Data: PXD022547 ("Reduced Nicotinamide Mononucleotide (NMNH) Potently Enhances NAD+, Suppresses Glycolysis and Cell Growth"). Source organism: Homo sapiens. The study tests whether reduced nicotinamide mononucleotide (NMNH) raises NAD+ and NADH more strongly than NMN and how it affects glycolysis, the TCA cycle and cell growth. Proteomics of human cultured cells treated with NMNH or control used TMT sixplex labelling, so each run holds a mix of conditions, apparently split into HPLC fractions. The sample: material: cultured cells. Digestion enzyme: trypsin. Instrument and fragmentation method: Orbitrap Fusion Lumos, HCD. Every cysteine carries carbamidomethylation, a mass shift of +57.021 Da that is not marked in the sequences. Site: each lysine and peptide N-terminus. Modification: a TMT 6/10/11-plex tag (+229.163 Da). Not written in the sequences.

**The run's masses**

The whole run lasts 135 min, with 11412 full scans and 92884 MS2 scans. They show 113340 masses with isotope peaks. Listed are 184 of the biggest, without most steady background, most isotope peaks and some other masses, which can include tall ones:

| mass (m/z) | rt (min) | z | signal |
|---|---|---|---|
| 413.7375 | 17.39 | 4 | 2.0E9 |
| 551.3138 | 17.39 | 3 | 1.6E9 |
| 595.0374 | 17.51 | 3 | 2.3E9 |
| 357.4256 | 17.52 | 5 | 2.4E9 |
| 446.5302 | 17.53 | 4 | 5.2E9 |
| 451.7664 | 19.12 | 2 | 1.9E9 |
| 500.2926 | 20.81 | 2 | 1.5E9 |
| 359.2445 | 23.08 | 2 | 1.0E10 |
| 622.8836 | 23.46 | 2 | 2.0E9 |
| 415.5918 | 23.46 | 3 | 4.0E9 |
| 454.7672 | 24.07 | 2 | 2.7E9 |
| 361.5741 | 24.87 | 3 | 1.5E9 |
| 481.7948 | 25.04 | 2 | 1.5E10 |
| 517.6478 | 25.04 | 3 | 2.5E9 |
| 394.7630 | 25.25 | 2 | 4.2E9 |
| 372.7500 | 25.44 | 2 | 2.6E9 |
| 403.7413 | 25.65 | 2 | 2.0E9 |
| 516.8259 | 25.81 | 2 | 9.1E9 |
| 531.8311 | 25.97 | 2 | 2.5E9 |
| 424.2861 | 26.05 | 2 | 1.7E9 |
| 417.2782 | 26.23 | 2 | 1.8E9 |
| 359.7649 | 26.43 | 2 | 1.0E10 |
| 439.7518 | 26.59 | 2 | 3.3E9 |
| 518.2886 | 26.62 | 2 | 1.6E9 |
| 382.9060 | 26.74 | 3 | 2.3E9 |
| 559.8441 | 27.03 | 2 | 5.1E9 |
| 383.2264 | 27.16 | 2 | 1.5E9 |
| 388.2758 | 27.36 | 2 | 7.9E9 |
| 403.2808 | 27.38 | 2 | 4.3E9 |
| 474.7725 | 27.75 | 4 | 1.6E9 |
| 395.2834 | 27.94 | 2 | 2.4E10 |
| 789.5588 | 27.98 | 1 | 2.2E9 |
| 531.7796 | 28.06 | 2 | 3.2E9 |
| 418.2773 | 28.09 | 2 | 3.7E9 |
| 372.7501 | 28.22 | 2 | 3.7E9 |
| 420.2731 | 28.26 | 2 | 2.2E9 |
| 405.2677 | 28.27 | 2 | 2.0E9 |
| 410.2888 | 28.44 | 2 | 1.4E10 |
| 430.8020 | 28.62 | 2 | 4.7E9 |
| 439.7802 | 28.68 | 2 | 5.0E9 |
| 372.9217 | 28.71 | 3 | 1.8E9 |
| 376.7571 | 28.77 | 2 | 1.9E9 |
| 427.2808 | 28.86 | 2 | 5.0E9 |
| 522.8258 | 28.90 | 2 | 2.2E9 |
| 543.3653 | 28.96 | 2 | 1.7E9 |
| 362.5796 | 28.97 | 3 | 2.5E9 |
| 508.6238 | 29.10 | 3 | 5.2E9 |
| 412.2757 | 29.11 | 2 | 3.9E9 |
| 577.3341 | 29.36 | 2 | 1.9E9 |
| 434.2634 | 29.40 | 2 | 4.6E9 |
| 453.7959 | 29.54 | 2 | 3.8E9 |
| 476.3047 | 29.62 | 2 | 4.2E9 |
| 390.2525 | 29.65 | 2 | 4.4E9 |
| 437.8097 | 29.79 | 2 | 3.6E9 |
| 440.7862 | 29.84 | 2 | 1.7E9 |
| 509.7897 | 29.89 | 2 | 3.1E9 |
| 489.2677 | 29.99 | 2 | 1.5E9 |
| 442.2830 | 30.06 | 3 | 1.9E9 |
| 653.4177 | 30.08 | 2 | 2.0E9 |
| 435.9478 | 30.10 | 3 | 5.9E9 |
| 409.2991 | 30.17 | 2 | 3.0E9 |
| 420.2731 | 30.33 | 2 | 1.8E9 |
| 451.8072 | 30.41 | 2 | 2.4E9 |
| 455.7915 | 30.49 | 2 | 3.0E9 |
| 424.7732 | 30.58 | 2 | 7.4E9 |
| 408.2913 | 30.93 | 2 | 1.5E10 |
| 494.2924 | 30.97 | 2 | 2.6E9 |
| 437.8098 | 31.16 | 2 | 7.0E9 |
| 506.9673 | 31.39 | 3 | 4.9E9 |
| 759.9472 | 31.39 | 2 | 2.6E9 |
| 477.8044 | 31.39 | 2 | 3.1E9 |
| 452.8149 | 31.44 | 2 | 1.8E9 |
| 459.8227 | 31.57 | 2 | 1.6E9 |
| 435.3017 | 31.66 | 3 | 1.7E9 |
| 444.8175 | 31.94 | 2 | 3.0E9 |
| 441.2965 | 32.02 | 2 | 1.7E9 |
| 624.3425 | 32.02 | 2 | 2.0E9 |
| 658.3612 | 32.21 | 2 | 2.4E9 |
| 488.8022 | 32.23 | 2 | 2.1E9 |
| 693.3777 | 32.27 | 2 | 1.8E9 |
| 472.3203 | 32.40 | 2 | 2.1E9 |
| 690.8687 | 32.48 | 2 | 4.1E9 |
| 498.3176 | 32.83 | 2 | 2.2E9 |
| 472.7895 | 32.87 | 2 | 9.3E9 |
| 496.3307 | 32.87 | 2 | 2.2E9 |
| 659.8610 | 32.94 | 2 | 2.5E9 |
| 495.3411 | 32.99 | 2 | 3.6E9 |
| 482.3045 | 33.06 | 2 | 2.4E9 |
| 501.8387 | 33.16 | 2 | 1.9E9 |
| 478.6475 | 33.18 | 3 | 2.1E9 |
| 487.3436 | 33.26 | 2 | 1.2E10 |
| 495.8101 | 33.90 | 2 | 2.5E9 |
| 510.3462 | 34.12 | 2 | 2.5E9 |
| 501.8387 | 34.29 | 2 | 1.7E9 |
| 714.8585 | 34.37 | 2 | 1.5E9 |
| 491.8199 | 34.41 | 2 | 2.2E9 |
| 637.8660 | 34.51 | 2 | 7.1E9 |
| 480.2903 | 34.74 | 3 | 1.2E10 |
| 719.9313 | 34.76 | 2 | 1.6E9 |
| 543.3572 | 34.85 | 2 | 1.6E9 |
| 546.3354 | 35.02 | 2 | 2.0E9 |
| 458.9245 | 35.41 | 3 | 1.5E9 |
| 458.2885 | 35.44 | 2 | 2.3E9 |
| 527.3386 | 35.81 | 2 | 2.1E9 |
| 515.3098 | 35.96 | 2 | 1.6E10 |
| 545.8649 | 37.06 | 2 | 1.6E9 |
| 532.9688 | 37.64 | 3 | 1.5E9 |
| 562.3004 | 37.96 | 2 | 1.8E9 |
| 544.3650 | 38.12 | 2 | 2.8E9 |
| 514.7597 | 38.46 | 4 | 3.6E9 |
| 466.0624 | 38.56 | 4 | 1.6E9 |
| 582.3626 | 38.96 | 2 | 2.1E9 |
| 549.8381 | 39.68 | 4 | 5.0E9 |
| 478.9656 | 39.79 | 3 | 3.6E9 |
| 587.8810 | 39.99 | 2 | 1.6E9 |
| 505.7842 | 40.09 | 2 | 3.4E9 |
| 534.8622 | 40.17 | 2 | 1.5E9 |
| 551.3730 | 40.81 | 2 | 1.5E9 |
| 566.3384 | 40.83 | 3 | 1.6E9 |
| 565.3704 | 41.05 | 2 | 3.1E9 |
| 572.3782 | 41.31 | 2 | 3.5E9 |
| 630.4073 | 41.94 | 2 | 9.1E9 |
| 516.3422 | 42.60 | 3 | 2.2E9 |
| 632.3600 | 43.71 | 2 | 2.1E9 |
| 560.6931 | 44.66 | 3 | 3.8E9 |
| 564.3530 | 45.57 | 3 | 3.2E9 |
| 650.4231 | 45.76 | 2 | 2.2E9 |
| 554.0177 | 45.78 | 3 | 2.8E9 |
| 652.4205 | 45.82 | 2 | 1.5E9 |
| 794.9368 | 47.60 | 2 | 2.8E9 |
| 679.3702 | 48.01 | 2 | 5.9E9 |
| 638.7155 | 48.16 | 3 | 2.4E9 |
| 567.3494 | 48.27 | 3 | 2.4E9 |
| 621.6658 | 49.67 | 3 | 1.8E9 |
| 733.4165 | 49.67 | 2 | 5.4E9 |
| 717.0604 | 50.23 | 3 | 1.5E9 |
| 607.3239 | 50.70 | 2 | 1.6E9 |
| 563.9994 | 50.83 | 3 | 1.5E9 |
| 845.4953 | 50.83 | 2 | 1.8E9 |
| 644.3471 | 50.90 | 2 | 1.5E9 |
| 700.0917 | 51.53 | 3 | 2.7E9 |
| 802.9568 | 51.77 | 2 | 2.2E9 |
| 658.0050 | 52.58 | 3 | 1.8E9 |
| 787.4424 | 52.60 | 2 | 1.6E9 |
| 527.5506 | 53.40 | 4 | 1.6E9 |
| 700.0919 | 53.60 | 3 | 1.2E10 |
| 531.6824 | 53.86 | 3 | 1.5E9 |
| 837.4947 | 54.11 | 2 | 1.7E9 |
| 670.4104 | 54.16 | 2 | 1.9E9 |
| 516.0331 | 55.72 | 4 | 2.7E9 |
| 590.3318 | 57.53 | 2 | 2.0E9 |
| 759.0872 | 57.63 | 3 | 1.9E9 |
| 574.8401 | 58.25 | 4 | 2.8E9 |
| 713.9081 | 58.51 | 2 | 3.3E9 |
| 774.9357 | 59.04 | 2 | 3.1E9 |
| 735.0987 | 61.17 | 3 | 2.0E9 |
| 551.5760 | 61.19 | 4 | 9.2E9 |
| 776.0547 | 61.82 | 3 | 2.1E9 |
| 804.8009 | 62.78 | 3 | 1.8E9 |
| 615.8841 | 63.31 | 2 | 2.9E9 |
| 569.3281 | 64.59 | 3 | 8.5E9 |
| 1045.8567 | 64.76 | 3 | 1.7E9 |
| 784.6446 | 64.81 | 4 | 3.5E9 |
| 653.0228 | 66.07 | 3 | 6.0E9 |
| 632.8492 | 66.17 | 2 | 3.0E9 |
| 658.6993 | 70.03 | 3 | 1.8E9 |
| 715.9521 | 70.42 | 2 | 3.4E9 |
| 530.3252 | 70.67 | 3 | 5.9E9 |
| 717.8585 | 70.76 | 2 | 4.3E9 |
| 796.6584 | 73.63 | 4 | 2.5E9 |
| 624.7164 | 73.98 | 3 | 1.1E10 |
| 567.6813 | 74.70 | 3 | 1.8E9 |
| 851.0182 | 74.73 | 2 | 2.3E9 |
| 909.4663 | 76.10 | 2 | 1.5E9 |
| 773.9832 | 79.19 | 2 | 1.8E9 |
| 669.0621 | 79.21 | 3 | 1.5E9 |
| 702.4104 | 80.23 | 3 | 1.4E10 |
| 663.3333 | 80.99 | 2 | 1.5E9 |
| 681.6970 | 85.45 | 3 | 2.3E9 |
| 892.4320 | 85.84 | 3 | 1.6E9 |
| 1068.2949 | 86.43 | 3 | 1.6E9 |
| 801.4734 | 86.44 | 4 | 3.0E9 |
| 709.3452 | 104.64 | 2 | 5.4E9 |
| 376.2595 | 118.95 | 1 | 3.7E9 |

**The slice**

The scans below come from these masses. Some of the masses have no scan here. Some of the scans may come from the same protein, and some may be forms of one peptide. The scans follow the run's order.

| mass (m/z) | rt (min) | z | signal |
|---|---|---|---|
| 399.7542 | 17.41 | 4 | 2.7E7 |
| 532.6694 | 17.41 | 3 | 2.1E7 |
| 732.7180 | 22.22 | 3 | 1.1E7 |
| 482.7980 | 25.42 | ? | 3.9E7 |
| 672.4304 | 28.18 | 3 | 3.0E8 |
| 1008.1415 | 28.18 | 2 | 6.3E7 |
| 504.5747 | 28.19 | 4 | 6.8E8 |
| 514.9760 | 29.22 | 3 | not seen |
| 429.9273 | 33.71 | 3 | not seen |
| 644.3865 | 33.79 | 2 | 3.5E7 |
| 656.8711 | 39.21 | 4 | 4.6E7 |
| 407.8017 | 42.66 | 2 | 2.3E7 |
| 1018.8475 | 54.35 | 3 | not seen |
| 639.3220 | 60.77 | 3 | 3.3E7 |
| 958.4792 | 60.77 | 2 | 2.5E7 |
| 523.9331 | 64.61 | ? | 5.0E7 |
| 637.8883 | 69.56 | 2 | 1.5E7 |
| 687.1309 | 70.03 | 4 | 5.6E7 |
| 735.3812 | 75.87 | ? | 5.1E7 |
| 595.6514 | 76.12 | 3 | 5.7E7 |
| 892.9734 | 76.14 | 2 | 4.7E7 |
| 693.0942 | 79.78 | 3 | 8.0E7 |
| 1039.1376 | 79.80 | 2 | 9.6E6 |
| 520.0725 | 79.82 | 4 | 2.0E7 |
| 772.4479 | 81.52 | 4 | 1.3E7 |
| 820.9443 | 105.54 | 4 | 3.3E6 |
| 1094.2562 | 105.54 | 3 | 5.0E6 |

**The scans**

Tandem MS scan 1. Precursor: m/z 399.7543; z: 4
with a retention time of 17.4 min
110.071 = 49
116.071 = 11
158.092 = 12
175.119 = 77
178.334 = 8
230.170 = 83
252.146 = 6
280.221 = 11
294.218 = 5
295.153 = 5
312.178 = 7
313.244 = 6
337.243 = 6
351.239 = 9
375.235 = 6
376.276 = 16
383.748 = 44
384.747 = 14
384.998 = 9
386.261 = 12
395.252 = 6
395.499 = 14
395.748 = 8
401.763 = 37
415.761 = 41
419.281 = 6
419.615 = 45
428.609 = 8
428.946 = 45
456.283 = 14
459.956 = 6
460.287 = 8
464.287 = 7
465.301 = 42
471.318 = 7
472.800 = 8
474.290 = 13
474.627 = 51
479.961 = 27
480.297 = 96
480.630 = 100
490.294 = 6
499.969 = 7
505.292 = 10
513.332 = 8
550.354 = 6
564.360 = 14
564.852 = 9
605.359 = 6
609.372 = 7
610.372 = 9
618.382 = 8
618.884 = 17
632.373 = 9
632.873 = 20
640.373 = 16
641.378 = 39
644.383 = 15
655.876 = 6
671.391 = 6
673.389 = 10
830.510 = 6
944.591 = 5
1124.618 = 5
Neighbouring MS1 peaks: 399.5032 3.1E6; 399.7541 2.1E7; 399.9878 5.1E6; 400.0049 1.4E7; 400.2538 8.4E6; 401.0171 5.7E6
Proposed sequence: KNEPKHR
Confidence in the match: 0.99
Protein: Small ribosomal subunit protein eS24 (RPS24, P62847)
Explained peaks: [(110.07, "imm. H"), (158.09, "y1-NH3"), (175.12, "y1"), (230.17, "whole tag"), (294.22, "b1++"), (295.15, "y2-NH3"), (312.18, "y2"), (351.24, "b2++"), (375.24, "y4-NH3++"), (383.75, "y4++"), (395.25, "prec-H2O++++"), (395.50, "prec-NH3++++"), (395.75, "prec-NH3++++ M+1"), (415.76, "b3++"), (428.95, "b5+++"), (464.29, "b4++"), (505.29, "y6++"), (830.51, "b3")]

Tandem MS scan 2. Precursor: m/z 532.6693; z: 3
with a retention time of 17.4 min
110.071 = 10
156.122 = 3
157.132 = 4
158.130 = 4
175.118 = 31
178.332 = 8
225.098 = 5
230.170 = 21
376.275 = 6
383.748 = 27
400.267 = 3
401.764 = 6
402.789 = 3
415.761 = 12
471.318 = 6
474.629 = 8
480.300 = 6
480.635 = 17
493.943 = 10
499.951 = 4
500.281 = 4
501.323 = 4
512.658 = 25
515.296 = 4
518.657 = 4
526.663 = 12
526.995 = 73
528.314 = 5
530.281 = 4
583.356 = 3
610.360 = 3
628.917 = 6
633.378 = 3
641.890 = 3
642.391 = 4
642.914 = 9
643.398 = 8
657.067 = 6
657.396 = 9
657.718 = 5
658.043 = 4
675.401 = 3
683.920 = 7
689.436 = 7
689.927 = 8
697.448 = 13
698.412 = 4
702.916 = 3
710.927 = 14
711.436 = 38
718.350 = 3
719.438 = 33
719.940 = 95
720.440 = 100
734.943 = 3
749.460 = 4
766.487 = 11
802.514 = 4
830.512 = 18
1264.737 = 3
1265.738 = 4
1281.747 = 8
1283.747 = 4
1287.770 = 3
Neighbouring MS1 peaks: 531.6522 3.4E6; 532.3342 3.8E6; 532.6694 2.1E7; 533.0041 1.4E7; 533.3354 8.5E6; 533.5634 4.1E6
Same neutral mass as scan 1, in a different charge state and at about the same time. Recurring here: scan 1's b3, b3++, y1 and y4++.
Proposed sequence: KNEPKHR
Confidence in the match: 0.85
Alternatives: something else - 0.15
Protein: Small ribosomal subunit protein eS24 (RPS24, P62847)
Explained peaks: [(110.07, "imm. H"), (175.12, "y1"), (230.17, "whole tag"), (383.75, "y4++"), (415.76, "b3++"), (526.66, "prec-H2O+++"), (527.00, "prec-NH3+++"), (642.91, "b5++"), (711.44, "b6++"), (749.46, "y4-NH3"), (766.49, "y4"), (802.51, "a3"), (830.51, "b3")]

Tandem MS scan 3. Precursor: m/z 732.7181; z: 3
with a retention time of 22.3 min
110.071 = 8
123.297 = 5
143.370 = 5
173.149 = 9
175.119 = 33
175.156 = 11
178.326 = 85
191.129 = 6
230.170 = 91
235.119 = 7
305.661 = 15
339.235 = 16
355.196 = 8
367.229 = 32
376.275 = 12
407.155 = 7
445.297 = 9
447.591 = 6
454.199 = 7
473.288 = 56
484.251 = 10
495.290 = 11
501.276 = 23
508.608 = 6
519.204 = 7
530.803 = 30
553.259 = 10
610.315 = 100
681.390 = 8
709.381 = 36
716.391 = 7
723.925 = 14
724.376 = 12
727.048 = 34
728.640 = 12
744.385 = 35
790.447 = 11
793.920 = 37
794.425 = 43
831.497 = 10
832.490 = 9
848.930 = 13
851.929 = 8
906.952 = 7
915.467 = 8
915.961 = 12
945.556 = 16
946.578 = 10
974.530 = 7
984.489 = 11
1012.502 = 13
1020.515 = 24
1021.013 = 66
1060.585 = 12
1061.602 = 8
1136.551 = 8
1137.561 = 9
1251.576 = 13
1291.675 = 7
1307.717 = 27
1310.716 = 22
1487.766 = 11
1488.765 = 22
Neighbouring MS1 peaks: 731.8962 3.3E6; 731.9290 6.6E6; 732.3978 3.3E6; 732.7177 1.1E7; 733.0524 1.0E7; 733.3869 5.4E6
Proposed sequence: HQDVPSQDDSKPTQR
Confidence in the match: 0.99
Protein: L-aminoadipate-semialdehyde dehydrogenase-phosphopantetheinyl transferase (AASDHPPT, Q9NRN7)
Explained peaks: [(110.07, "imm. H"), (175.12, "y1"), (230.17, "whole tag"), (305.66, "b3++"), (339.24, "a1"), (355.20, "b4++"), (367.23, "b1"), (445.30, "int SK"), (473.29, "y6++"), (484.25, "y4-NH3"), (495.29, "b2"), (501.28, "y4"), (530.80, "y7++"), (610.32, "b3"), (681.39, "a4"), (709.38, "b4"), (727.05, "prec-NH3+++"), (744.39, "y11++"), (793.92, "y12++"), (794.43, "y12++ M+1"), (906.95, "y14-NH3++"), (915.47, "y14++"), (915.96, "y14++ M+1"), (945.56, "y6"), (1060.59, "y7"), (1136.55, "b8"), (1137.56, "b8 M+1"), (1251.58, "b9"), (1487.77, "y11")]

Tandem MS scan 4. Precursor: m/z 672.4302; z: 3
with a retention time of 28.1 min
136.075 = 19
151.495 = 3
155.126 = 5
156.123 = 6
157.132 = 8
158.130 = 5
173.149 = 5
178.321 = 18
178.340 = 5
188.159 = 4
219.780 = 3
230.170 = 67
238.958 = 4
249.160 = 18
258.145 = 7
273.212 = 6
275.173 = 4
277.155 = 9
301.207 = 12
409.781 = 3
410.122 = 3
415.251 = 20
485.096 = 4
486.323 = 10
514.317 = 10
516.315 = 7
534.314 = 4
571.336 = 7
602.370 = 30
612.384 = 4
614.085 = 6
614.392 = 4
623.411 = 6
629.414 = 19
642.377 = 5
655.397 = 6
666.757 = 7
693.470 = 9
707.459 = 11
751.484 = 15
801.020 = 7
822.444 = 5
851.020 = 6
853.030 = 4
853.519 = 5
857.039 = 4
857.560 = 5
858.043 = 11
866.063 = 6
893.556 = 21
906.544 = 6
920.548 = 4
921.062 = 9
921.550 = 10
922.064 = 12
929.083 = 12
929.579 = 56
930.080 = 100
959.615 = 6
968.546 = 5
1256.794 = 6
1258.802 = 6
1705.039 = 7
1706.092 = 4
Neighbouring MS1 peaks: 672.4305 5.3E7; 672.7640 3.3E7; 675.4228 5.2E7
Proposed sequence: ANVGAGKKPKE
Confidence in the match: 0.99
Protein: Small ribosomal subunit protein eS24 (RPS24, P62847)
Explained peaks: [(230.17, "whole tag"), (273.21, "a1"), (301.21, "b1"), (415.25, "b2"), (486.32, "a3"), (514.32, "b3"), (571.34, "b4"), (602.37, "y3"), (642.38, "b5"), (666.76, "prec-NH3+++"), (707.46, "b8++"), (751.48, "y8++"), (801.02, "y9++"), (858.04, "y10++")]

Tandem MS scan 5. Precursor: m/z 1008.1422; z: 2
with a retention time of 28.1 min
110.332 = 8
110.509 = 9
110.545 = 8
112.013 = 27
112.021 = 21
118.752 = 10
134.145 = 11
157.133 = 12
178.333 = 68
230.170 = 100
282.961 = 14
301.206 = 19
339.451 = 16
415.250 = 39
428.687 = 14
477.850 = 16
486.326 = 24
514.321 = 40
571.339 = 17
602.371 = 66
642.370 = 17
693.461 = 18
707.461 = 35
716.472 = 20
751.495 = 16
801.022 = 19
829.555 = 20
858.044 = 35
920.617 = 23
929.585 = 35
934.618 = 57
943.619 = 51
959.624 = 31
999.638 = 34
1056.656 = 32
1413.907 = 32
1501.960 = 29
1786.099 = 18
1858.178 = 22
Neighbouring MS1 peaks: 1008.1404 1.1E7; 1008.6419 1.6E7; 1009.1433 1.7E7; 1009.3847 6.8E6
Same neutral mass as scan 4, in a different charge state and at about the same time. The peaks in common include scan 4's b3, b4, b5, b8++, y3, y8++, y9++ and y10++.
Proposed sequence: ANVGAGKKPKE
Confidence in the match: 0.99
Protein: Small ribosomal subunit protein eS24 (RPS24, P62847)
Explained peaks: [(230.17, "whole tag"), (301.21, "b1"), (415.25, "b2"), (486.33, "a3"), (514.32, "b3"), (571.34, "b4"), (602.37, "y3"), (642.37, "b5"), (707.46, "b8++"), (751.50, "y8++"), (801.02, "y9++"), (858.04, "y10++"), (934.62, "b10++"), (959.62, "y4"), (999.64, "prec-NH3++"), (1056.66, "b7"), (1413.91, "b8"), (1501.96, "y8")]

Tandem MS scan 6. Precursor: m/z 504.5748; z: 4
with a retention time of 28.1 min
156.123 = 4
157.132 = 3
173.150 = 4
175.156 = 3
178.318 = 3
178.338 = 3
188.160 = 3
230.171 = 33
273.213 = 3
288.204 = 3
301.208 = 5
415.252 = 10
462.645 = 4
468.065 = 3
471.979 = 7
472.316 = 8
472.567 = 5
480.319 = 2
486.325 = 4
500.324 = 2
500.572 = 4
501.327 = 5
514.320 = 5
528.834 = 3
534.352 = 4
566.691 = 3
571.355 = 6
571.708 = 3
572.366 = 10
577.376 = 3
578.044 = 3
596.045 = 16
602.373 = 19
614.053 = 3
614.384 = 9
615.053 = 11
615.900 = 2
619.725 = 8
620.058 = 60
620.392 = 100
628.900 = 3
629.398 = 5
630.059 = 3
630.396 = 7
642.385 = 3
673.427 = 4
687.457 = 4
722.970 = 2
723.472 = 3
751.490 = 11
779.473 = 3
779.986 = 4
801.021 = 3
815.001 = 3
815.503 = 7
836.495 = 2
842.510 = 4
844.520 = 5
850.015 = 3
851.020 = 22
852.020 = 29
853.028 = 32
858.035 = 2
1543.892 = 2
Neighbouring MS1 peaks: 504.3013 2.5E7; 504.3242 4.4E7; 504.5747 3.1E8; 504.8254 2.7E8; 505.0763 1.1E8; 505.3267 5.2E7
The same neutral mass as scan 5, in a different charge state and at about the same time. Shared peaks include that scan's b1, b2, b3, b5, y3, y8++ and y9++.
Proposed sequence: ANVGAGKKPKE
Confidence in the match: 0.99
Protein: Small ribosomal subunit protein eS24 (RPS24, P62847)
Explained peaks: [(230.17, "whole tag"), (273.21, "a1"), (301.21, "b1"), (415.25, "b2"), (471.98, "b8+++"), (472.32, "b8+++ M+1"), (480.32, "y4++"), (486.33, "a3"), (500.32, "prec-NH3++++"), (500.57, "prec-NH3++++ M+1"), (501.33, "y8+++"), (514.32, "b3"), (528.83, "b7++"), (534.35, "y9+++"), (572.37, "y10+++"), (602.37, "y3"), (614.38, "a5"), (642.39, "b5"), (687.46, "y6++"), (751.49, "y8++"), (801.02, "y9++")]

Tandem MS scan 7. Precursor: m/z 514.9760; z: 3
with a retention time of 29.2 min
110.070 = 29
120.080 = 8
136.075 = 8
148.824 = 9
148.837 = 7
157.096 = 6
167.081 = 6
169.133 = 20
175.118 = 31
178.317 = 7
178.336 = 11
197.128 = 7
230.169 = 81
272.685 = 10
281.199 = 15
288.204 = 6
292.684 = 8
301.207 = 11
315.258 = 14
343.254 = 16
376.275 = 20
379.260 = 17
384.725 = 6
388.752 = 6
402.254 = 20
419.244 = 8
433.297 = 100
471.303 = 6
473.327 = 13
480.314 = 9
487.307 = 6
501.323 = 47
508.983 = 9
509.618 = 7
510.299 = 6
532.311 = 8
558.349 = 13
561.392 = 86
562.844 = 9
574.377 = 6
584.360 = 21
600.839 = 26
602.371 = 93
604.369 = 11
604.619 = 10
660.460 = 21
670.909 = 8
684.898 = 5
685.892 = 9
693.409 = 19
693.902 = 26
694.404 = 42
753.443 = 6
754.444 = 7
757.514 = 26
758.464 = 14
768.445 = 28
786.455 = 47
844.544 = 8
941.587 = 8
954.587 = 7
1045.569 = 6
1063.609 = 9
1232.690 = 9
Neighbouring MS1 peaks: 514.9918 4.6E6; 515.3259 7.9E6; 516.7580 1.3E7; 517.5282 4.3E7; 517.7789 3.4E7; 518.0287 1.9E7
Proposed sequence: IHTGEKPFR
Confidence in the match: 0.85
Alternatives: LHTGEKPFR - 0.15
I/L variants: identical fragment masses.
Protein: Zinc finger protein 148 (ZNF148, Q9UQR1) (or a close relative)
Explained peaks, taking the likeliest candidate: [(110.07, "imm. H"), (120.08, "imm. F"), (175.12, "y1"), (230.17, "whole tag"), (315.26, "a1"), (343.25, "b1"), (388.75, "y4++"), (419.24, "y3"), (480.31, "b2"), (532.31, "y7++"), (562.84, "b6++"), (584.36, "int EKP"), (600.84, "y8++"), (602.37, "b7-H2O++"), (684.90, "b8++"), (1063.61, "y7")]

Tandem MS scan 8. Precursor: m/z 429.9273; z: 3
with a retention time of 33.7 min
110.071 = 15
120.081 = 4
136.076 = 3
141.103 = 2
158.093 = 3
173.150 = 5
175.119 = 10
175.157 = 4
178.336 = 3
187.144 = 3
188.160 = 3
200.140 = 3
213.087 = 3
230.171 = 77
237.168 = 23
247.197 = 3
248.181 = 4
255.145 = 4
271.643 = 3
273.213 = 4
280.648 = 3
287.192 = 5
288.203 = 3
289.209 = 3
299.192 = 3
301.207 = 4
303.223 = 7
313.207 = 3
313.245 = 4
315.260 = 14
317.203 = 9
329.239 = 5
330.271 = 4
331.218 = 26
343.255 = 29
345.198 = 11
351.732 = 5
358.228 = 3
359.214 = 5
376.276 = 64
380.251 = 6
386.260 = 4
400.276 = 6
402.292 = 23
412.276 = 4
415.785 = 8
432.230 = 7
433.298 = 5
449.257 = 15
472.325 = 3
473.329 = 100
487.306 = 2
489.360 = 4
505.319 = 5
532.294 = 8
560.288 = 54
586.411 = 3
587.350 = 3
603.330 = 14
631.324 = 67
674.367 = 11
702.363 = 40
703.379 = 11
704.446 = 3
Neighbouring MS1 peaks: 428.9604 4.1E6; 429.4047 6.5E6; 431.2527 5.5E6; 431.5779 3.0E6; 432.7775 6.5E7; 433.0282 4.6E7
Proposed sequence: DSQAALPK
Confidence in the match: 0.99
Protein: Drebrin (DBN1, Q16643)
Explained peaks: [(230.17, "whole tag"), (237.17, "y2++"), (317.20, "a1"), (345.20, "b1"), (376.28, "y1"), (432.23, "b2"), (473.33, "y2"), (532.29, "a3"), (560.29, "b3"), (586.41, "y3"), (603.33, "a4"), (631.32, "b4"), (674.37, "a5"), (702.36, "b5")]

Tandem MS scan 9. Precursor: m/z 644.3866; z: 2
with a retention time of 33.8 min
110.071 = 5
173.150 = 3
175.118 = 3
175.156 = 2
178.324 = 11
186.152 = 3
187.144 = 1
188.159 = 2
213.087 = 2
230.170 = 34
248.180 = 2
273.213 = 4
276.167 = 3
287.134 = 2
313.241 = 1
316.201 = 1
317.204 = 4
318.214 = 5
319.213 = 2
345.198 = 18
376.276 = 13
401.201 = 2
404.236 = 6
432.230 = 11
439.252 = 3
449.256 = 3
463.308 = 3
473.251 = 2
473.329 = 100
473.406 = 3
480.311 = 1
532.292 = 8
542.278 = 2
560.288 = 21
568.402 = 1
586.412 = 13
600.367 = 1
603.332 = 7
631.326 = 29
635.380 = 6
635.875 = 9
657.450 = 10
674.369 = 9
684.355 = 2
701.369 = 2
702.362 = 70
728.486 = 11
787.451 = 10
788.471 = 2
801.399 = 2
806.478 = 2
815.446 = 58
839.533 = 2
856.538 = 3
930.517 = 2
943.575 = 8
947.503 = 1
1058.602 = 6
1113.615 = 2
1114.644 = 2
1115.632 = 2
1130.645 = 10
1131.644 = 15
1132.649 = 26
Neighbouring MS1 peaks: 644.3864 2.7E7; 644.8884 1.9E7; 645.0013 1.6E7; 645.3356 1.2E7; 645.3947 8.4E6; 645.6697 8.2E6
Same neutral mass as scan 8, at another charge and at about the same time. Shared peaks include scan 8's b1, b2, b3, b4, b5, y1, y2 and y3.
Proposed sequence: DSQAALPK
Confidence in the match: 0.99
Protein: Drebrin (DBN1, Q16643)
Explained peaks: [(230.17, "whole tag"), (287.13, "int SQA"), (317.20, "a1"), (345.20, "b1"), (376.28, "y1"), (404.24, "a2"), (432.23, "b2"), (473.33, "y2"), (532.29, "a3"), (542.28, "b3-H2O"), (560.29, "b3"), (568.40, "y3-H2O"), (586.41, "y3"), (603.33, "a4"), (631.33, "b4"), (635.38, "prec-H2O++"), (635.88, "prec-NH3++"), (657.45, "y4"), (674.37, "a5"), (684.36, "b5-H2O"), (702.36, "b5"), (728.49, "y5"), (787.45, "a6"), (815.45, "b6"), (856.54, "y6"), (943.58, "y7")]

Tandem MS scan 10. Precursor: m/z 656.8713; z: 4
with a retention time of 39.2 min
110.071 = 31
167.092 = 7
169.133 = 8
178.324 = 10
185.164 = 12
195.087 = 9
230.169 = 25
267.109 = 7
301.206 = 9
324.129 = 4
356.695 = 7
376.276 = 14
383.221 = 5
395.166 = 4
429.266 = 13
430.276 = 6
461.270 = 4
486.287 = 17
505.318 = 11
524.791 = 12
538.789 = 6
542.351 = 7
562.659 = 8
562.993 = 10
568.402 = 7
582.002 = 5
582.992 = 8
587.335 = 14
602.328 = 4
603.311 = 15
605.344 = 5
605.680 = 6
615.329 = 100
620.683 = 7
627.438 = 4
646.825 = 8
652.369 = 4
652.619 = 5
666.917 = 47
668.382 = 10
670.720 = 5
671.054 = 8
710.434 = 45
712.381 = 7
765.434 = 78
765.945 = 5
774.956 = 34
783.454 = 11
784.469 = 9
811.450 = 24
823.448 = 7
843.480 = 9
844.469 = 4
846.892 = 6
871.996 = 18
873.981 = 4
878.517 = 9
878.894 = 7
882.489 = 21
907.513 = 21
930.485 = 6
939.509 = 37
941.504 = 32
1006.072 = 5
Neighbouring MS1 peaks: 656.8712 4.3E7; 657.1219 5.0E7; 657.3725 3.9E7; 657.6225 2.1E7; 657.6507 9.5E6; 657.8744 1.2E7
Proposed sequence: AQGEPVAGHESPKIPYEK
Confidence in the match: 0.99
Protein: Protein transport protein Sec31A (SEC31A, O94979)
Explained peaks: [(110.07, "imm. H"), (167.09, "int GH-CO"), (195.09, "int GH"), (230.17, "whole tag"), (267.11, "int HE"), (301.21, "b1"), (324.13, "int GHE"), (376.28, "y1"), (383.22, "y4++"), (395.17, "int AGHE"), (429.27, "b2"), (486.29, "b3"), (505.32, "y2"), (538.79, "b9++"), (542.35, "int SPK"), (562.66, "y10+++"), (562.99, "y10+++ M+1"), (568.40, "int PKI"), (582.99, "b13+++"), (587.34, "a4"), (603.31, "b10++"), (605.34, "y12+++"), (605.68, "y12+++ M+1"), (615.33, "b4"), (620.68, "b14+++"), (646.83, "b11++"), (652.37, "prec-H2O++++"), (652.62, "prec-NH3++++"), (666.92, "y7++"), (668.38, "y3"), (670.72, "y14+++"), (671.05, "y14+++ M+1"), (710.43, "y8++"), (712.38, "b5"), (765.43, "y4"), (765.95, "y9-H2O++"), (774.96, "y9++"), (783.45, "a6"), (811.45, "b6"), (843.48, "y10++"), (872.00, "y11++"), (873.98, "b13++"), (878.52, "y5"), (882.49, "b7"), (907.51, "y12++"), (939.51, "b8")]

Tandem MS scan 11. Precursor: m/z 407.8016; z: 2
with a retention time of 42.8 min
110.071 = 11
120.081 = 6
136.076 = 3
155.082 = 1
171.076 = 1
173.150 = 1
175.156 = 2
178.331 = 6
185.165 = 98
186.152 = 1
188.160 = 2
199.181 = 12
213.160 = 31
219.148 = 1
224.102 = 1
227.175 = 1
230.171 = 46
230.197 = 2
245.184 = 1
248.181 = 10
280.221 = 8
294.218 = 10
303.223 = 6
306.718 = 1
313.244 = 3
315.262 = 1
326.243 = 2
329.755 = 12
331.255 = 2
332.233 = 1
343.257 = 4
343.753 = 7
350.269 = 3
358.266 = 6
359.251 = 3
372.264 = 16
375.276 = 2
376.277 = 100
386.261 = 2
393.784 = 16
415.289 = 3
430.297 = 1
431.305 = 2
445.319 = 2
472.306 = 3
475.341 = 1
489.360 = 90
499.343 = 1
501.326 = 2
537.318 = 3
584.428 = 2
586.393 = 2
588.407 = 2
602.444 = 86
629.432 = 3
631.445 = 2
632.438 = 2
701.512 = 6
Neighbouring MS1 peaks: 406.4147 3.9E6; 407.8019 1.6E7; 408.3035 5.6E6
Proposed sequence: no confident match

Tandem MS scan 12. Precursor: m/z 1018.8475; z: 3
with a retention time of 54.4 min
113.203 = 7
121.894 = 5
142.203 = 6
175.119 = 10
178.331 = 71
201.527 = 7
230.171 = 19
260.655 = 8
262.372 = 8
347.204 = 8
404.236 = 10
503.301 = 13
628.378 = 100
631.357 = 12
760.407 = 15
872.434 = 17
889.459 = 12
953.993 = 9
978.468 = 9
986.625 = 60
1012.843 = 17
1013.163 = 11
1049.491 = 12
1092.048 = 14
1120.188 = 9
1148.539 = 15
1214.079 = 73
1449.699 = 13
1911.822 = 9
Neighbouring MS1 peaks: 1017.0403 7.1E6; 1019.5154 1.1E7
Proposed sequence: SSVQEECVSTISSSKDEDPLAATR
Confidence in the match: 0.99
Protein: tRNA methyltransferase 10 homolog C (TRMT10C, Q7L0Y3)
Explained peaks: [(175.12, "y1"), (230.17, "whole tag"), (347.20, "y3"), (404.24, "b2"), (503.30, "b3"), (628.38, "y6"), (631.36, "b4"), (760.41, "b5"), (872.43, "y8"), (889.46, "b6"), (953.99, "y16++"), (1012.84, "prec-H2O+++"), (1013.16, "prec-NH3+++"), (1049.49, "b7"), (1092.05, "b16++"), (1148.54, "b8"), (1214.08, "b18++"), (1449.70, "b11")]

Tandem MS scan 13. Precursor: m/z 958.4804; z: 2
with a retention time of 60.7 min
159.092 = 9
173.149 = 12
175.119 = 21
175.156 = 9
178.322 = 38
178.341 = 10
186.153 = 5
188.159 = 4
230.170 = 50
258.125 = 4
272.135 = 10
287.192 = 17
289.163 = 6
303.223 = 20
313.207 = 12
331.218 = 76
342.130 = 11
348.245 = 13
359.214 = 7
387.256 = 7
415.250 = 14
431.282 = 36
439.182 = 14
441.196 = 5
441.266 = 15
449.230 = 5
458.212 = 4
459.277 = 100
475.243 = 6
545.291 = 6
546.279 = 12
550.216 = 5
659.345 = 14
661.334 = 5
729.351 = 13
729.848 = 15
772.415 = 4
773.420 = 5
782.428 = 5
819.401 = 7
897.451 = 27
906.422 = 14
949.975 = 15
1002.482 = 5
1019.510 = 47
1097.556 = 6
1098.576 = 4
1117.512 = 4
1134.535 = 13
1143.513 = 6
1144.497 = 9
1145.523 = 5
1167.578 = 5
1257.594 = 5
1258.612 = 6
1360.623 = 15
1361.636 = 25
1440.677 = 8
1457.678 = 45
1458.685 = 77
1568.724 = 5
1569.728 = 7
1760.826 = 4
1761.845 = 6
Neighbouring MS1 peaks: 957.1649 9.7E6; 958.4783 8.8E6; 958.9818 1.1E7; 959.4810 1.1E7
Proposed sequence: TQPPEDISCIAWNR
Confidence in the match: 0.99
Protein: Protein transport protein Sec31A (SEC31A, O94979)
Explained peaks: [(159.09, "imm. W"), (175.12, "y1"), (230.17, "whole tag"), (258.13, "int AW"), (272.14, "y2-NH3"), (289.16, "y2"), (303.22, "a1"), (331.22, "b1"), (342.13, "int PED"), (431.28, "a2"), (439.18, "int PPED"), (441.27, "b2-H2O"), (458.21, "y3-NH3"), (459.28, "b2"), (475.24, "y3"), (546.28, "y4"), (729.35, "y12++"), (729.85, "y12++ M+1"), (782.43, "b5"), (819.40, "y6"), (897.45, "b6"), (906.42, "y7"), (949.98, "prec-NH3++"), (1002.48, "y8-NH3"), (1019.51, "y8"), (1097.56, "b8"), (1117.51, "y9-NH3"), (1134.54, "y9"), (1257.59, "b9"), (1360.62, "y11"), (1440.68, "y12-NH3"), (1457.68, "y12"), (1458.69, "y12 M+1"), (1568.72, "y13-NH3"), (1569.73, "y13-NH3 M+1")]

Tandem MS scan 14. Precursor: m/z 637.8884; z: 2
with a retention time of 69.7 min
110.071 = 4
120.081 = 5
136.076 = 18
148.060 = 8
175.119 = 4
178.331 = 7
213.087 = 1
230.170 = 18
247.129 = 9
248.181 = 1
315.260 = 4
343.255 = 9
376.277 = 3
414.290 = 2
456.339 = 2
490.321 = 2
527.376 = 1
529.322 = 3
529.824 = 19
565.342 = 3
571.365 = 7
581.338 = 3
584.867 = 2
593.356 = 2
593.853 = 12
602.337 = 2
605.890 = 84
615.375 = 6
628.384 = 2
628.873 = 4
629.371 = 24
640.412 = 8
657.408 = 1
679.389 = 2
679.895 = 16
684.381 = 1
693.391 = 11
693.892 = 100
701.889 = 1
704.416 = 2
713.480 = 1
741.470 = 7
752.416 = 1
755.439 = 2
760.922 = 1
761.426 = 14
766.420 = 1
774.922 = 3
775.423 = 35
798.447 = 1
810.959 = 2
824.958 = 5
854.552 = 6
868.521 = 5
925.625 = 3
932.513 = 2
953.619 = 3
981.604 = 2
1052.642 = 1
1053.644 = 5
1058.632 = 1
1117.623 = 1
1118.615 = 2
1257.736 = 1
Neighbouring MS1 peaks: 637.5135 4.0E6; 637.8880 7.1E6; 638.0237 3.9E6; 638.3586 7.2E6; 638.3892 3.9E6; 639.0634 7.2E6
Proposed sequence: IIDGLLVM[Oxidation]R
Confidence in the match: 0.90
Protein: Peptidyl-prolyl cis-trans isomerase H (PPIH, O43447)
Explained peaks: [(175.12, "y1"), (230.17, "whole tag"), (315.26, "a1"), (343.26, "b1"), (456.34, "b2"), (571.37, "b3"), (605.89, "prec-CH4SO++"), (628.38, "b4"), (628.87, "prec-H2O++"), (629.37, "prec-NH3++"), (640.41, "y6-CH4SO"), (704.42, "y6"), (713.48, "a5"), (741.47, "b5"), (755.44, "y7-CH4SO"), (854.55, "b6"), (868.52, "y8-CH4SO"), (925.63, "a7"), (932.51, "y8"), (953.62, "b7")]

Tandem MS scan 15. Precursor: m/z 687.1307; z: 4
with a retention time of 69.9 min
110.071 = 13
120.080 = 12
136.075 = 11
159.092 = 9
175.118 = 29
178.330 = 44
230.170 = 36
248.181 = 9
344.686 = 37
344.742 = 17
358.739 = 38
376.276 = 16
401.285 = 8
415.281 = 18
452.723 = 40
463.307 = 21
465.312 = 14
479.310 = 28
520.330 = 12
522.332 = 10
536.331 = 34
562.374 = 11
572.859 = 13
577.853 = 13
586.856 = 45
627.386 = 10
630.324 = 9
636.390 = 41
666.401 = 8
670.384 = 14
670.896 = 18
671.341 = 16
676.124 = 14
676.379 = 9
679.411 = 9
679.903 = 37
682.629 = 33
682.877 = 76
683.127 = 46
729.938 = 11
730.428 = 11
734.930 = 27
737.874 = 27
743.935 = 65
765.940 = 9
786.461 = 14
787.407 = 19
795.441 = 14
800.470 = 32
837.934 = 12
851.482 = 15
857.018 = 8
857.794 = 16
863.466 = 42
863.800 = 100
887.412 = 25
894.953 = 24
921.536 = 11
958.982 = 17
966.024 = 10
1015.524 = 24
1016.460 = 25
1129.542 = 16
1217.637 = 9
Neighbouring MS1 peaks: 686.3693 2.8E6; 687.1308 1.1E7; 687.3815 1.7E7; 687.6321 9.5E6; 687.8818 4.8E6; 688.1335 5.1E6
Proposed sequence: KELQNTVSQLLESEGWNRR
Confidence in the match: 0.99
Protein: tRNA methyltransferase 10 homolog C (TRMT10C, Q7L0Y3)
Explained peaks: [(159.09, "imm. W"), (175.12, "y1"), (230.17, "whole tag"), (344.69, "y5++"), (358.74, "b2++"), (415.28, "b3++"), (452.72, "y7++"), (479.31, "b4++"), (536.33, "b5++"), (577.85, "b6-H2O++"), (586.86, "b6++"), (627.39, "b7-H2O++"), (630.32, "y10++"), (636.39, "b7++"), (670.90, "b8-H2O++"), (671.34, "y5-NH3"), (679.90, "b8++"), (682.63, "prec-H2O++++"), (682.88, "prec-NH3++++"), (683.13, "prec-NH3++++ M+1"), (734.93, "b9-H2O++"), (737.87, "y12++"), (743.94, "b9++"), (787.41, "y13++"), (800.47, "b10++"), (837.93, "y14++"), (857.02, "b11++"), (887.41, "y7-NH3"), (894.95, "y15++"), (921.54, "b12++"), (958.98, "y16++"), (1015.52, "y17++"), (1016.46, "y8-NH3"), (1129.54, "y9-NH3")]

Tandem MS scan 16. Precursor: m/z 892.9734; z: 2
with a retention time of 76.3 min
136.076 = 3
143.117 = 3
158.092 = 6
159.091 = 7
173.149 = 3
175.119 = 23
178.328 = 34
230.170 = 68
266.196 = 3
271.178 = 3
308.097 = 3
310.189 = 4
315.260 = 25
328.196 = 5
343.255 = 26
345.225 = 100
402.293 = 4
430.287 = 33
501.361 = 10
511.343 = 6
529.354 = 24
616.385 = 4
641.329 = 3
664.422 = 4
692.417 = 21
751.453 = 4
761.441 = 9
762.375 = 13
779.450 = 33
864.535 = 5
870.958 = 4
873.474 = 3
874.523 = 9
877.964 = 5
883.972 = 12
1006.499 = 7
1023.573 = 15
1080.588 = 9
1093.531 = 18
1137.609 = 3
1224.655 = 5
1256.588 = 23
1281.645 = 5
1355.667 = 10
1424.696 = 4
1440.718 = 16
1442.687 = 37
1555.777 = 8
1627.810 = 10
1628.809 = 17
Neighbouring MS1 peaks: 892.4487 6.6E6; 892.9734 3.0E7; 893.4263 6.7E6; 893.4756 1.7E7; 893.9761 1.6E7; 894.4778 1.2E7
Proposed sequence: ISVYSIMGGSTDGLR
Confidence in the match: 0.99
Protein: Protein transport protein Sec31A (SEC31A, O94979)
Explained peaks: [(136.08, "imm. Y"), (158.09, "y1-NH3"), (175.12, "y1"), (230.17, "whole tag"), (271.18, "y2-NH3"), (315.26, "a1"), (328.20, "y3-NH3"), (343.26, "b1"), (345.23, "y3"), (402.29, "a2"), (430.29, "b2"), (501.36, "a3"), (511.34, "b3-H2O"), (529.35, "b3"), (664.42, "a4"), (692.42, "b4"), (751.45, "a5"), (761.44, "b5-H2O"), (762.38, "y8"), (779.45, "b5"), (874.52, "b6-H2O"), (883.97, "prec-H2O++"), (1006.50, "y10"), (1023.57, "b7"), (1080.59, "b8"), (1093.53, "y11"), (1137.61, "b9"), (1224.66, "b10"), (1256.59, "y12"), (1355.67, "y13"), (1424.70, "y14-H2O"), (1440.72, "b12"), (1442.69, "y14")]

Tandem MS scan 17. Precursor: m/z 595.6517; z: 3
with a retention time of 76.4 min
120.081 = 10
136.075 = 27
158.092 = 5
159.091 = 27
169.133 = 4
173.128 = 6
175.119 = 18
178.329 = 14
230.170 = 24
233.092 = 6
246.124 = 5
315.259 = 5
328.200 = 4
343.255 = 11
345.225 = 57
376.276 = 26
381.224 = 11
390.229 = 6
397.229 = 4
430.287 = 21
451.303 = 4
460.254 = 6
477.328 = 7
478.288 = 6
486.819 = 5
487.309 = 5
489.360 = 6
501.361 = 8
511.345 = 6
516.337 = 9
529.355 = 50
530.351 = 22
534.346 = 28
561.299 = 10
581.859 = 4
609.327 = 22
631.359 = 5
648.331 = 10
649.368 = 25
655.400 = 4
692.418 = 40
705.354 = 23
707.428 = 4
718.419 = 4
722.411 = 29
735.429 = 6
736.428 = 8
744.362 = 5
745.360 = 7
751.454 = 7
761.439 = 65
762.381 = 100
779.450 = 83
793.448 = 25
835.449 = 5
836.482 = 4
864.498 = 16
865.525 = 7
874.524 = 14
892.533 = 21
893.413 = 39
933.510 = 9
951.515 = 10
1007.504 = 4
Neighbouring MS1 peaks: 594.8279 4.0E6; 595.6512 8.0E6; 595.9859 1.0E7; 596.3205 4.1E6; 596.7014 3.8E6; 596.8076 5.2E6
The same neutral mass as scan 16, in a different charge state and at about the same time. Shared peaks include that scan's b1, b2, b3, b4, b5, y1, y3 and y8.
Proposed sequence: ISVYSIMGGSTDGLR
Confidence in the match: 0.99
Protein: Protein transport protein Sec31A (SEC31A, O94979)
Explained peaks: [(136.08, "imm. Y"), (158.09, "y1-NH3"), (175.12, "y1"), (230.17, "whole tag"), (315.26, "a1"), (328.20, "y3-NH3"), (343.26, "b1"), (345.23, "y3"), (430.29, "b2"), (460.25, "y4"), (501.36, "a3"), (511.35, "b3-H2O"), (529.36, "b3"), (561.30, "y5"), (648.33, "y6"), (692.42, "b4"), (705.35, "y7"), (744.36, "y8-H2O"), (751.45, "a5"), (761.44, "b5-H2O"), (762.38, "y8"), (779.45, "b5"), (874.52, "b6-H2O"), (892.53, "b6"), (893.41, "y9")]

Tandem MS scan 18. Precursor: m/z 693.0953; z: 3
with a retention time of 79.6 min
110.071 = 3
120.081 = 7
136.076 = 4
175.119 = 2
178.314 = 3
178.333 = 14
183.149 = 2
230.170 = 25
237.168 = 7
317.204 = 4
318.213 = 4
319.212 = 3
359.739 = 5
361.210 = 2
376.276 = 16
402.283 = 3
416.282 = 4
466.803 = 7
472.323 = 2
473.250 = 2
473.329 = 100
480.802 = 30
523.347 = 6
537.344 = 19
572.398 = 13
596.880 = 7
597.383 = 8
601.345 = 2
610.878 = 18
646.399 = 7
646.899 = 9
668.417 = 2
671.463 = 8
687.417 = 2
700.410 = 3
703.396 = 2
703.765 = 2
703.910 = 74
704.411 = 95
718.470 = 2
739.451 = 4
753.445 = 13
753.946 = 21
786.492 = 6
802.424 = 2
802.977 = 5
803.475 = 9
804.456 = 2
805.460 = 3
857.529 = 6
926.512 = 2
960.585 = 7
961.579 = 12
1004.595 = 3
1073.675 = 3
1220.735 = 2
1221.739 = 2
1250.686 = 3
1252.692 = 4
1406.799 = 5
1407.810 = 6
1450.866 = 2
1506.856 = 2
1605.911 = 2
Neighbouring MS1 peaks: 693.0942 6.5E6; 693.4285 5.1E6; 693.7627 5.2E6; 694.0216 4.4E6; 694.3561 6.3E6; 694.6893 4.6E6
Proposed sequence: MKIELFADVVPK
Confidence in the match: 0.99
Protein: Peptidyl-prolyl cis-trans isomerase H (PPIH, O43447)
Explained peaks: [(120.08, "imm. F"), (230.17, "whole tag"), (237.17, "y2++"), (359.74, "b2++"), (361.21, "b1"), (376.28, "y1"), (416.28, "b3++"), (473.33, "y2"), (480.80, "b4++"), (537.34, "b5++"), (572.40, "y3"), (610.88, "b6++"), (646.40, "b7++"), (646.90, "b7++ M+1"), (671.46, "y4"), (687.42, "prec-NH3+++"), (703.91, "b8++"), (704.41, "b8++ M+1"), (718.47, "b2"), (753.45, "b9++"), (753.95, "b9++ M+1"), (786.49, "y5"), (802.98, "b10++"), (803.48, "b10++ M+1"), (857.53, "y6"), (960.59, "b4"), (1004.60, "y7"), (1073.68, "b5"), (1220.74, "b6"), (1221.74, "b6 M+1"), (1406.80, "b8"), (1407.81, "b8 M+1")]

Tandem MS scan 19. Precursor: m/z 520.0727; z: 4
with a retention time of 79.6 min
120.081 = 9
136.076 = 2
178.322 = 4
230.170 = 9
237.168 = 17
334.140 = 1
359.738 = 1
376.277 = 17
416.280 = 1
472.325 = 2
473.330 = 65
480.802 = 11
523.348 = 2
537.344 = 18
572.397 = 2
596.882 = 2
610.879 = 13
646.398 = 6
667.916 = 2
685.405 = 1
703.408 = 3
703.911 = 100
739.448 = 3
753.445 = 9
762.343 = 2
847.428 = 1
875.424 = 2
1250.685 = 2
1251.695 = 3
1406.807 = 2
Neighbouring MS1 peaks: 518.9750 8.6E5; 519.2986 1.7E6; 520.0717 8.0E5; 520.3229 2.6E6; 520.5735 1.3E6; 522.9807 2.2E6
Same neutral mass as scan 18, at another charge and at about the same time. The peaks in common include that scan's b7++, b8, b8++, b9++, y1, y2, y2++ and y3.
Proposed sequence: MKIELFADVVPK
Confidence in the match: 0.99
Protein: Peptidyl-prolyl cis-trans isomerase H (PPIH, O43447)
Explained peaks: [(120.08, "imm. F"), (230.17, "whole tag"), (237.17, "y2++"), (334.14, "int FAD"), (359.74, "b2++"), (376.28, "y1"), (416.28, "b3++"), (473.33, "y2"), (480.80, "b4++"), (537.34, "b5++"), (572.40, "y3"), (610.88, "b6++"), (646.40, "b7++"), (703.91, "b8++"), (753.45, "b9++"), (1406.81, "b8")]

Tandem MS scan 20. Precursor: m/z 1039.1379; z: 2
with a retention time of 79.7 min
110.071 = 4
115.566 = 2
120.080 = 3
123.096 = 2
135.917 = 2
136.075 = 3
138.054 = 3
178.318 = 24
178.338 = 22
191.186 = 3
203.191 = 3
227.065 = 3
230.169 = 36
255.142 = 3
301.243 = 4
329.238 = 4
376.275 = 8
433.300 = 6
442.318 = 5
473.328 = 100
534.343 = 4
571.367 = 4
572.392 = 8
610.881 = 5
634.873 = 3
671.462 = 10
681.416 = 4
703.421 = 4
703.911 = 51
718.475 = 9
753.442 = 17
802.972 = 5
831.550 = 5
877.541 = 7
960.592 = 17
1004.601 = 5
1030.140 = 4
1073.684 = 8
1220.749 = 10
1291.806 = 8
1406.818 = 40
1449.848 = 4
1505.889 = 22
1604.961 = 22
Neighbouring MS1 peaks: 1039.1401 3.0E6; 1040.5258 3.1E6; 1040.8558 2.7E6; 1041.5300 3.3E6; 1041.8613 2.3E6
Same neutral mass as scan 19, in a different charge state and at about the same time. Shared peaks include scan 19's b6++, b8, b8++, b9++, y1, y2 and y3.
Proposed sequence: MKIELFADVVPK
Confidence in the match: 0.99
Protein: Peptidyl-prolyl cis-trans isomerase H (PPIH, O43447)
Explained peaks: [(120.08, "imm. F"), (230.17, "whole tag"), (376.28, "y1"), (473.33, "y2"), (572.39, "y3"), (610.88, "b6++"), (671.46, "y4"), (703.91, "b8++"), (718.48, "b2"), (753.44, "b9++"), (802.97, "b10++"), (831.55, "b3"), (960.59, "b4"), (1004.60, "y7"), (1030.14, "prec-H2O++"), (1073.68, "b5"), (1220.75, "b6"), (1291.81, "b7"), (1406.82, "b8"), (1505.89, "b9"), (1604.96, "b10")]

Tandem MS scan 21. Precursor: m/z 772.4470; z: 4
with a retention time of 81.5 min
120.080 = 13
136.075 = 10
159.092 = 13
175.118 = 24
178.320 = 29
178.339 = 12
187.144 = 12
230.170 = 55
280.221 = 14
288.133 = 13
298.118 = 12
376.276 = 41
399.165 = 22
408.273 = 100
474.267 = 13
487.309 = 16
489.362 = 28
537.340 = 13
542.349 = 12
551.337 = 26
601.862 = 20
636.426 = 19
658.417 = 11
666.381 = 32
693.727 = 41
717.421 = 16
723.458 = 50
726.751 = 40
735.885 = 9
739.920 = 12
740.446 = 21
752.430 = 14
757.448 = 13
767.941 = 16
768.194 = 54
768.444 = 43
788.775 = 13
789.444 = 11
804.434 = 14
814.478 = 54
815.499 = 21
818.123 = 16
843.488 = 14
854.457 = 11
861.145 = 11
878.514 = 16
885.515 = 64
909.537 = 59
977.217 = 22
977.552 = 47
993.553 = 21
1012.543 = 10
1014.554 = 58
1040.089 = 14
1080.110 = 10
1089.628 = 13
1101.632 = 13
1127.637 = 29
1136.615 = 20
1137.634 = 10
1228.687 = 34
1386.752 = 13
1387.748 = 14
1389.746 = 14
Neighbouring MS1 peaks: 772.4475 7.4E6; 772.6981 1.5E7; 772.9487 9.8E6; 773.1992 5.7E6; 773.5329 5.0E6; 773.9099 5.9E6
Proposed sequence: KIDASQTEFEKNVWSFLK
Confidence in the match: 0.99
Protein: Protein transport protein Sec31A (SEC31A, O94979)
Explained peaks: [(120.08, "imm. F"), (159.09, "imm. W"), (230.17, "whole tag"), (376.28, "y1"), (408.27, "b3++"), (487.31, "b5++"), (489.36, "y2"), (551.34, "b6++"), (601.86, "b7++"), (636.43, "y3"), (666.38, "b8++"), (693.73, "b12+++"), (723.46, "y4"), (726.75, "b13+++"), (739.92, "b9++"), (740.45, "y8++"), (767.94, "prec-H2O++++"), (768.19, "prec-NH3++++"), (768.44, "prec-NH3++++ M+1"), (788.78, "b14+++"), (804.43, "b10++"), (878.51, "y10++"), (909.54, "y5"), (993.55, "y12++"), (1040.09, "b12++"), (1089.63, "b13++"), (1136.62, "y15++")]

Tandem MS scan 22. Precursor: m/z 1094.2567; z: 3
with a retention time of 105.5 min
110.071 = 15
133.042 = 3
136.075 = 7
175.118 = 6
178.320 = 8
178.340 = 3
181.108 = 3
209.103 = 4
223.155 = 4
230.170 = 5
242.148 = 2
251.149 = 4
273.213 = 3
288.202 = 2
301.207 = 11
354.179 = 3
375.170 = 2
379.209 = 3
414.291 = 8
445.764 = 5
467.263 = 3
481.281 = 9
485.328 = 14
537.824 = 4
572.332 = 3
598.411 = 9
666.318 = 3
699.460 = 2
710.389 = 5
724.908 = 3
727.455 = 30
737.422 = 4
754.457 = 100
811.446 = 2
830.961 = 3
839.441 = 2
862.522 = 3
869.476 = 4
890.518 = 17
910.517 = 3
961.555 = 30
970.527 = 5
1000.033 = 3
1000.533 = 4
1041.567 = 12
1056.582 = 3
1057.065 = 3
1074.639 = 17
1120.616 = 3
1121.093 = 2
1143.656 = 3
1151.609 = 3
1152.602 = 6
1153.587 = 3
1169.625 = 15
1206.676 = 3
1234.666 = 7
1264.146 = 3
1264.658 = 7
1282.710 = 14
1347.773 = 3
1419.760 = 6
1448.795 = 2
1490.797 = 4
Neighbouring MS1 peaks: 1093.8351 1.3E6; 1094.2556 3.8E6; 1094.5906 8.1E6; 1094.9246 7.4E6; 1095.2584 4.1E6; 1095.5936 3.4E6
Proposed sequence: ALALEYALCLTGDGLAHLQATDPQQLLR
Confidence in the match: 0.99
Protein: Endoplasmic reticulum transmembrane helix translocase (ATP13A1, Q9HD20)
Explained peaks: [(110.07, "imm. H"), (133.04, "imm. C(cam)"), (136.08, "imm. Y"), (175.12, "y1"), (181.11, "int AH-CO"), (209.10, "int AH"), (223.16, "int HL-CO"), (230.17, "whole tag"), (242.15, "int LQ"), (251.15, "int HL"), (273.21, "a1"), (288.20, "y2"), (301.21, "b1"), (354.18, "int PQQ"), (375.17, "int CLT"), (379.21, "int HLQ"), (414.29, "b2"), (467.26, "int PQQL"), (485.33, "b3"), (598.41, "b4"), (699.46, "a5"), (710.39, "y12++"), (727.46, "b5"), (737.42, "y6-NH3"), (754.46, "y6"), (830.96, "y15++"), (862.52, "a6"), (869.48, "y7"), (890.52, "b6"), (961.56, "b7"), (970.53, "y8"), (1000.03, "b17++"), (1000.53, "b17++ M+1"), (1041.57, "y9"), (1056.58, "b18++"), (1074.64, "b8"), (1151.61, "y10-H2O"), (1152.60, "y10-NH3"), (1169.63, "y10"), (1206.68, "a9"), (1234.67, "b9"), (1264.15, "b22++"), (1264.66, "b22++ M+1"), (1282.71, "y11"), (1419.76, "y12"), (1448.80, "b11"), (1490.80, "y13")]

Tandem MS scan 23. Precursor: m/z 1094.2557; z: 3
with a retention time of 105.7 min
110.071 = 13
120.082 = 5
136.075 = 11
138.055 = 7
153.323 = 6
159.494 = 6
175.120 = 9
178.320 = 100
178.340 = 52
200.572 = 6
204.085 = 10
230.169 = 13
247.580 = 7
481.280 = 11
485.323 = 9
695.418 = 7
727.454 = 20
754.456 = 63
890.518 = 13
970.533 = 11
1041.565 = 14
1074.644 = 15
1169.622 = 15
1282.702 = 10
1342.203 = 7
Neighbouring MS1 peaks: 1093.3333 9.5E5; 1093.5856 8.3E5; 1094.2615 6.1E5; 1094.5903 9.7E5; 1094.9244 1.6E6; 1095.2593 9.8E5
The same precursor as scan 22 and at about the same time. The peaks in common include that scan's b6, b8, y1, y6, y8, y9, y10 and y11.
Proposed sequence: ALALEYALCLTGDGLAHLQATDPQQLLR
Confidence in the match: 0.90
Protein: Endoplasmic reticulum transmembrane helix translocase (ATP13A1, Q9HD20)
Explained peaks: [(110.07, "imm. H"), (136.08, "imm. Y"), (175.12, "y1"), (230.17, "whole tag"), (485.32, "b3"), (727.45, "b5"), (754.46, "y6"), (890.52, "b6"), (970.53, "y8"), (1041.57, "y9"), (1074.64, "b8"), (1169.62, "y10"), (1282.70, "y11"), (1342.20, "y24++")]

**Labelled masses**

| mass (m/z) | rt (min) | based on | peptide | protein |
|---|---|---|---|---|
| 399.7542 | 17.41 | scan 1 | KNEPKHR | RPS24 |
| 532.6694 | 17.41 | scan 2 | KNEPKHR | RPS24 |
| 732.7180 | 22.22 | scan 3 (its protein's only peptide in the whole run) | HQDVPSQDDSKPTQR | AASDHPPT (rests on one peptide) |
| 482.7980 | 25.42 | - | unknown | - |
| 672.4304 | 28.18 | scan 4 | ANVGAGKKPKE | RPS24 |
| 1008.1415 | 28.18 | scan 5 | ANVGAGKKPKE | RPS24 |
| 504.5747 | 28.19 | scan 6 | ANVGAGKKPKE | RPS24 |
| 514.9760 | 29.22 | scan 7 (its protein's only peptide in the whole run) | IHTGEKPFR | ZNF148 (or a close relative) (rests on one peptide) |
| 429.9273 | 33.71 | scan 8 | DSQAALPK | DBN1 |
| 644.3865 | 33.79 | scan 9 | DSQAALPK | DBN1 |
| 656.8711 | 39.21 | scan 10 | AQGEPVAGHESPKIPYEK | SEC31A |
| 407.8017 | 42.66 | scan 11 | unknown | - |
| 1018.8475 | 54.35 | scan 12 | SSVQEECVSTISSSKDEDPLAATR | TRMT10C |
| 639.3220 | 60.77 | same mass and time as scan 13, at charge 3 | TQPPEDISCIAWNR | SEC31A |
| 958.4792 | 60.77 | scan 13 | TQPPEDISCIAWNR | SEC31A |
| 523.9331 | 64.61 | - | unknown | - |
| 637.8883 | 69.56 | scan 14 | IIDGLLVM[Oxidation]R | PPIH |
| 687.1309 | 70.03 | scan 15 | KELQNTVSQLLESEGWNRR | TRMT10C |
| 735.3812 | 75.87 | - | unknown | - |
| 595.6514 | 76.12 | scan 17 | ISVYSIMGGSTDGLR | SEC31A |
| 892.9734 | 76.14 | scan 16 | ISVYSIMGGSTDGLR | SEC31A |
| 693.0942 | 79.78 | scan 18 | MKIELFADVVPK | PPIH |
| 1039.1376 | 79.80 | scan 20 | MKIELFADVVPK | PPIH |
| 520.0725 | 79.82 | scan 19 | MKIELFADVVPK | PPIH |
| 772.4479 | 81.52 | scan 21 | KIDASQTEFEKNVWSFLK | SEC31A |
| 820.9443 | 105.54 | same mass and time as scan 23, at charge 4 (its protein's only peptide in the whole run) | ALALEYALCLTGDGLAHLQATDPQQLLR | ATP13A1 (rests on one peptide) |
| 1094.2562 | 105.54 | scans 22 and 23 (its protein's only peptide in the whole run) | ALALEYALCLTGDGLAHLQATDPQQLLR | ATP13A1 (rests on one peptide) |

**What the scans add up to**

- Scans 1, 2, 4, 5 and 6: 2 peptides of Small ribosomal subunit protein eS24 (RPS24, P62847). These scans cover residues 84-90 and 123-133 of its 133 residues.
- Scans 10, 13, 16, 17 and 21: 4 peptides of Protein transport protein Sec31A (SEC31A, O94979). These scans cover residues 165-178, 328-342, 461-478 and 789-806 of its 1220 residues.
- Scans 12 and 15: 2 peptides of tRNA methyltransferase 10 homolog C (TRMT10C, Q7L0Y3). These scans cover residues 72-95 and 218-236 of its 403 residues.
- Scans 14, 18, 19 and 20: 2 peptides of Peptidyl-prolyl cis-trans isomerase H (PPIH, O43447). These scans cover residues 27-38 and 144-152 of its 177 residues.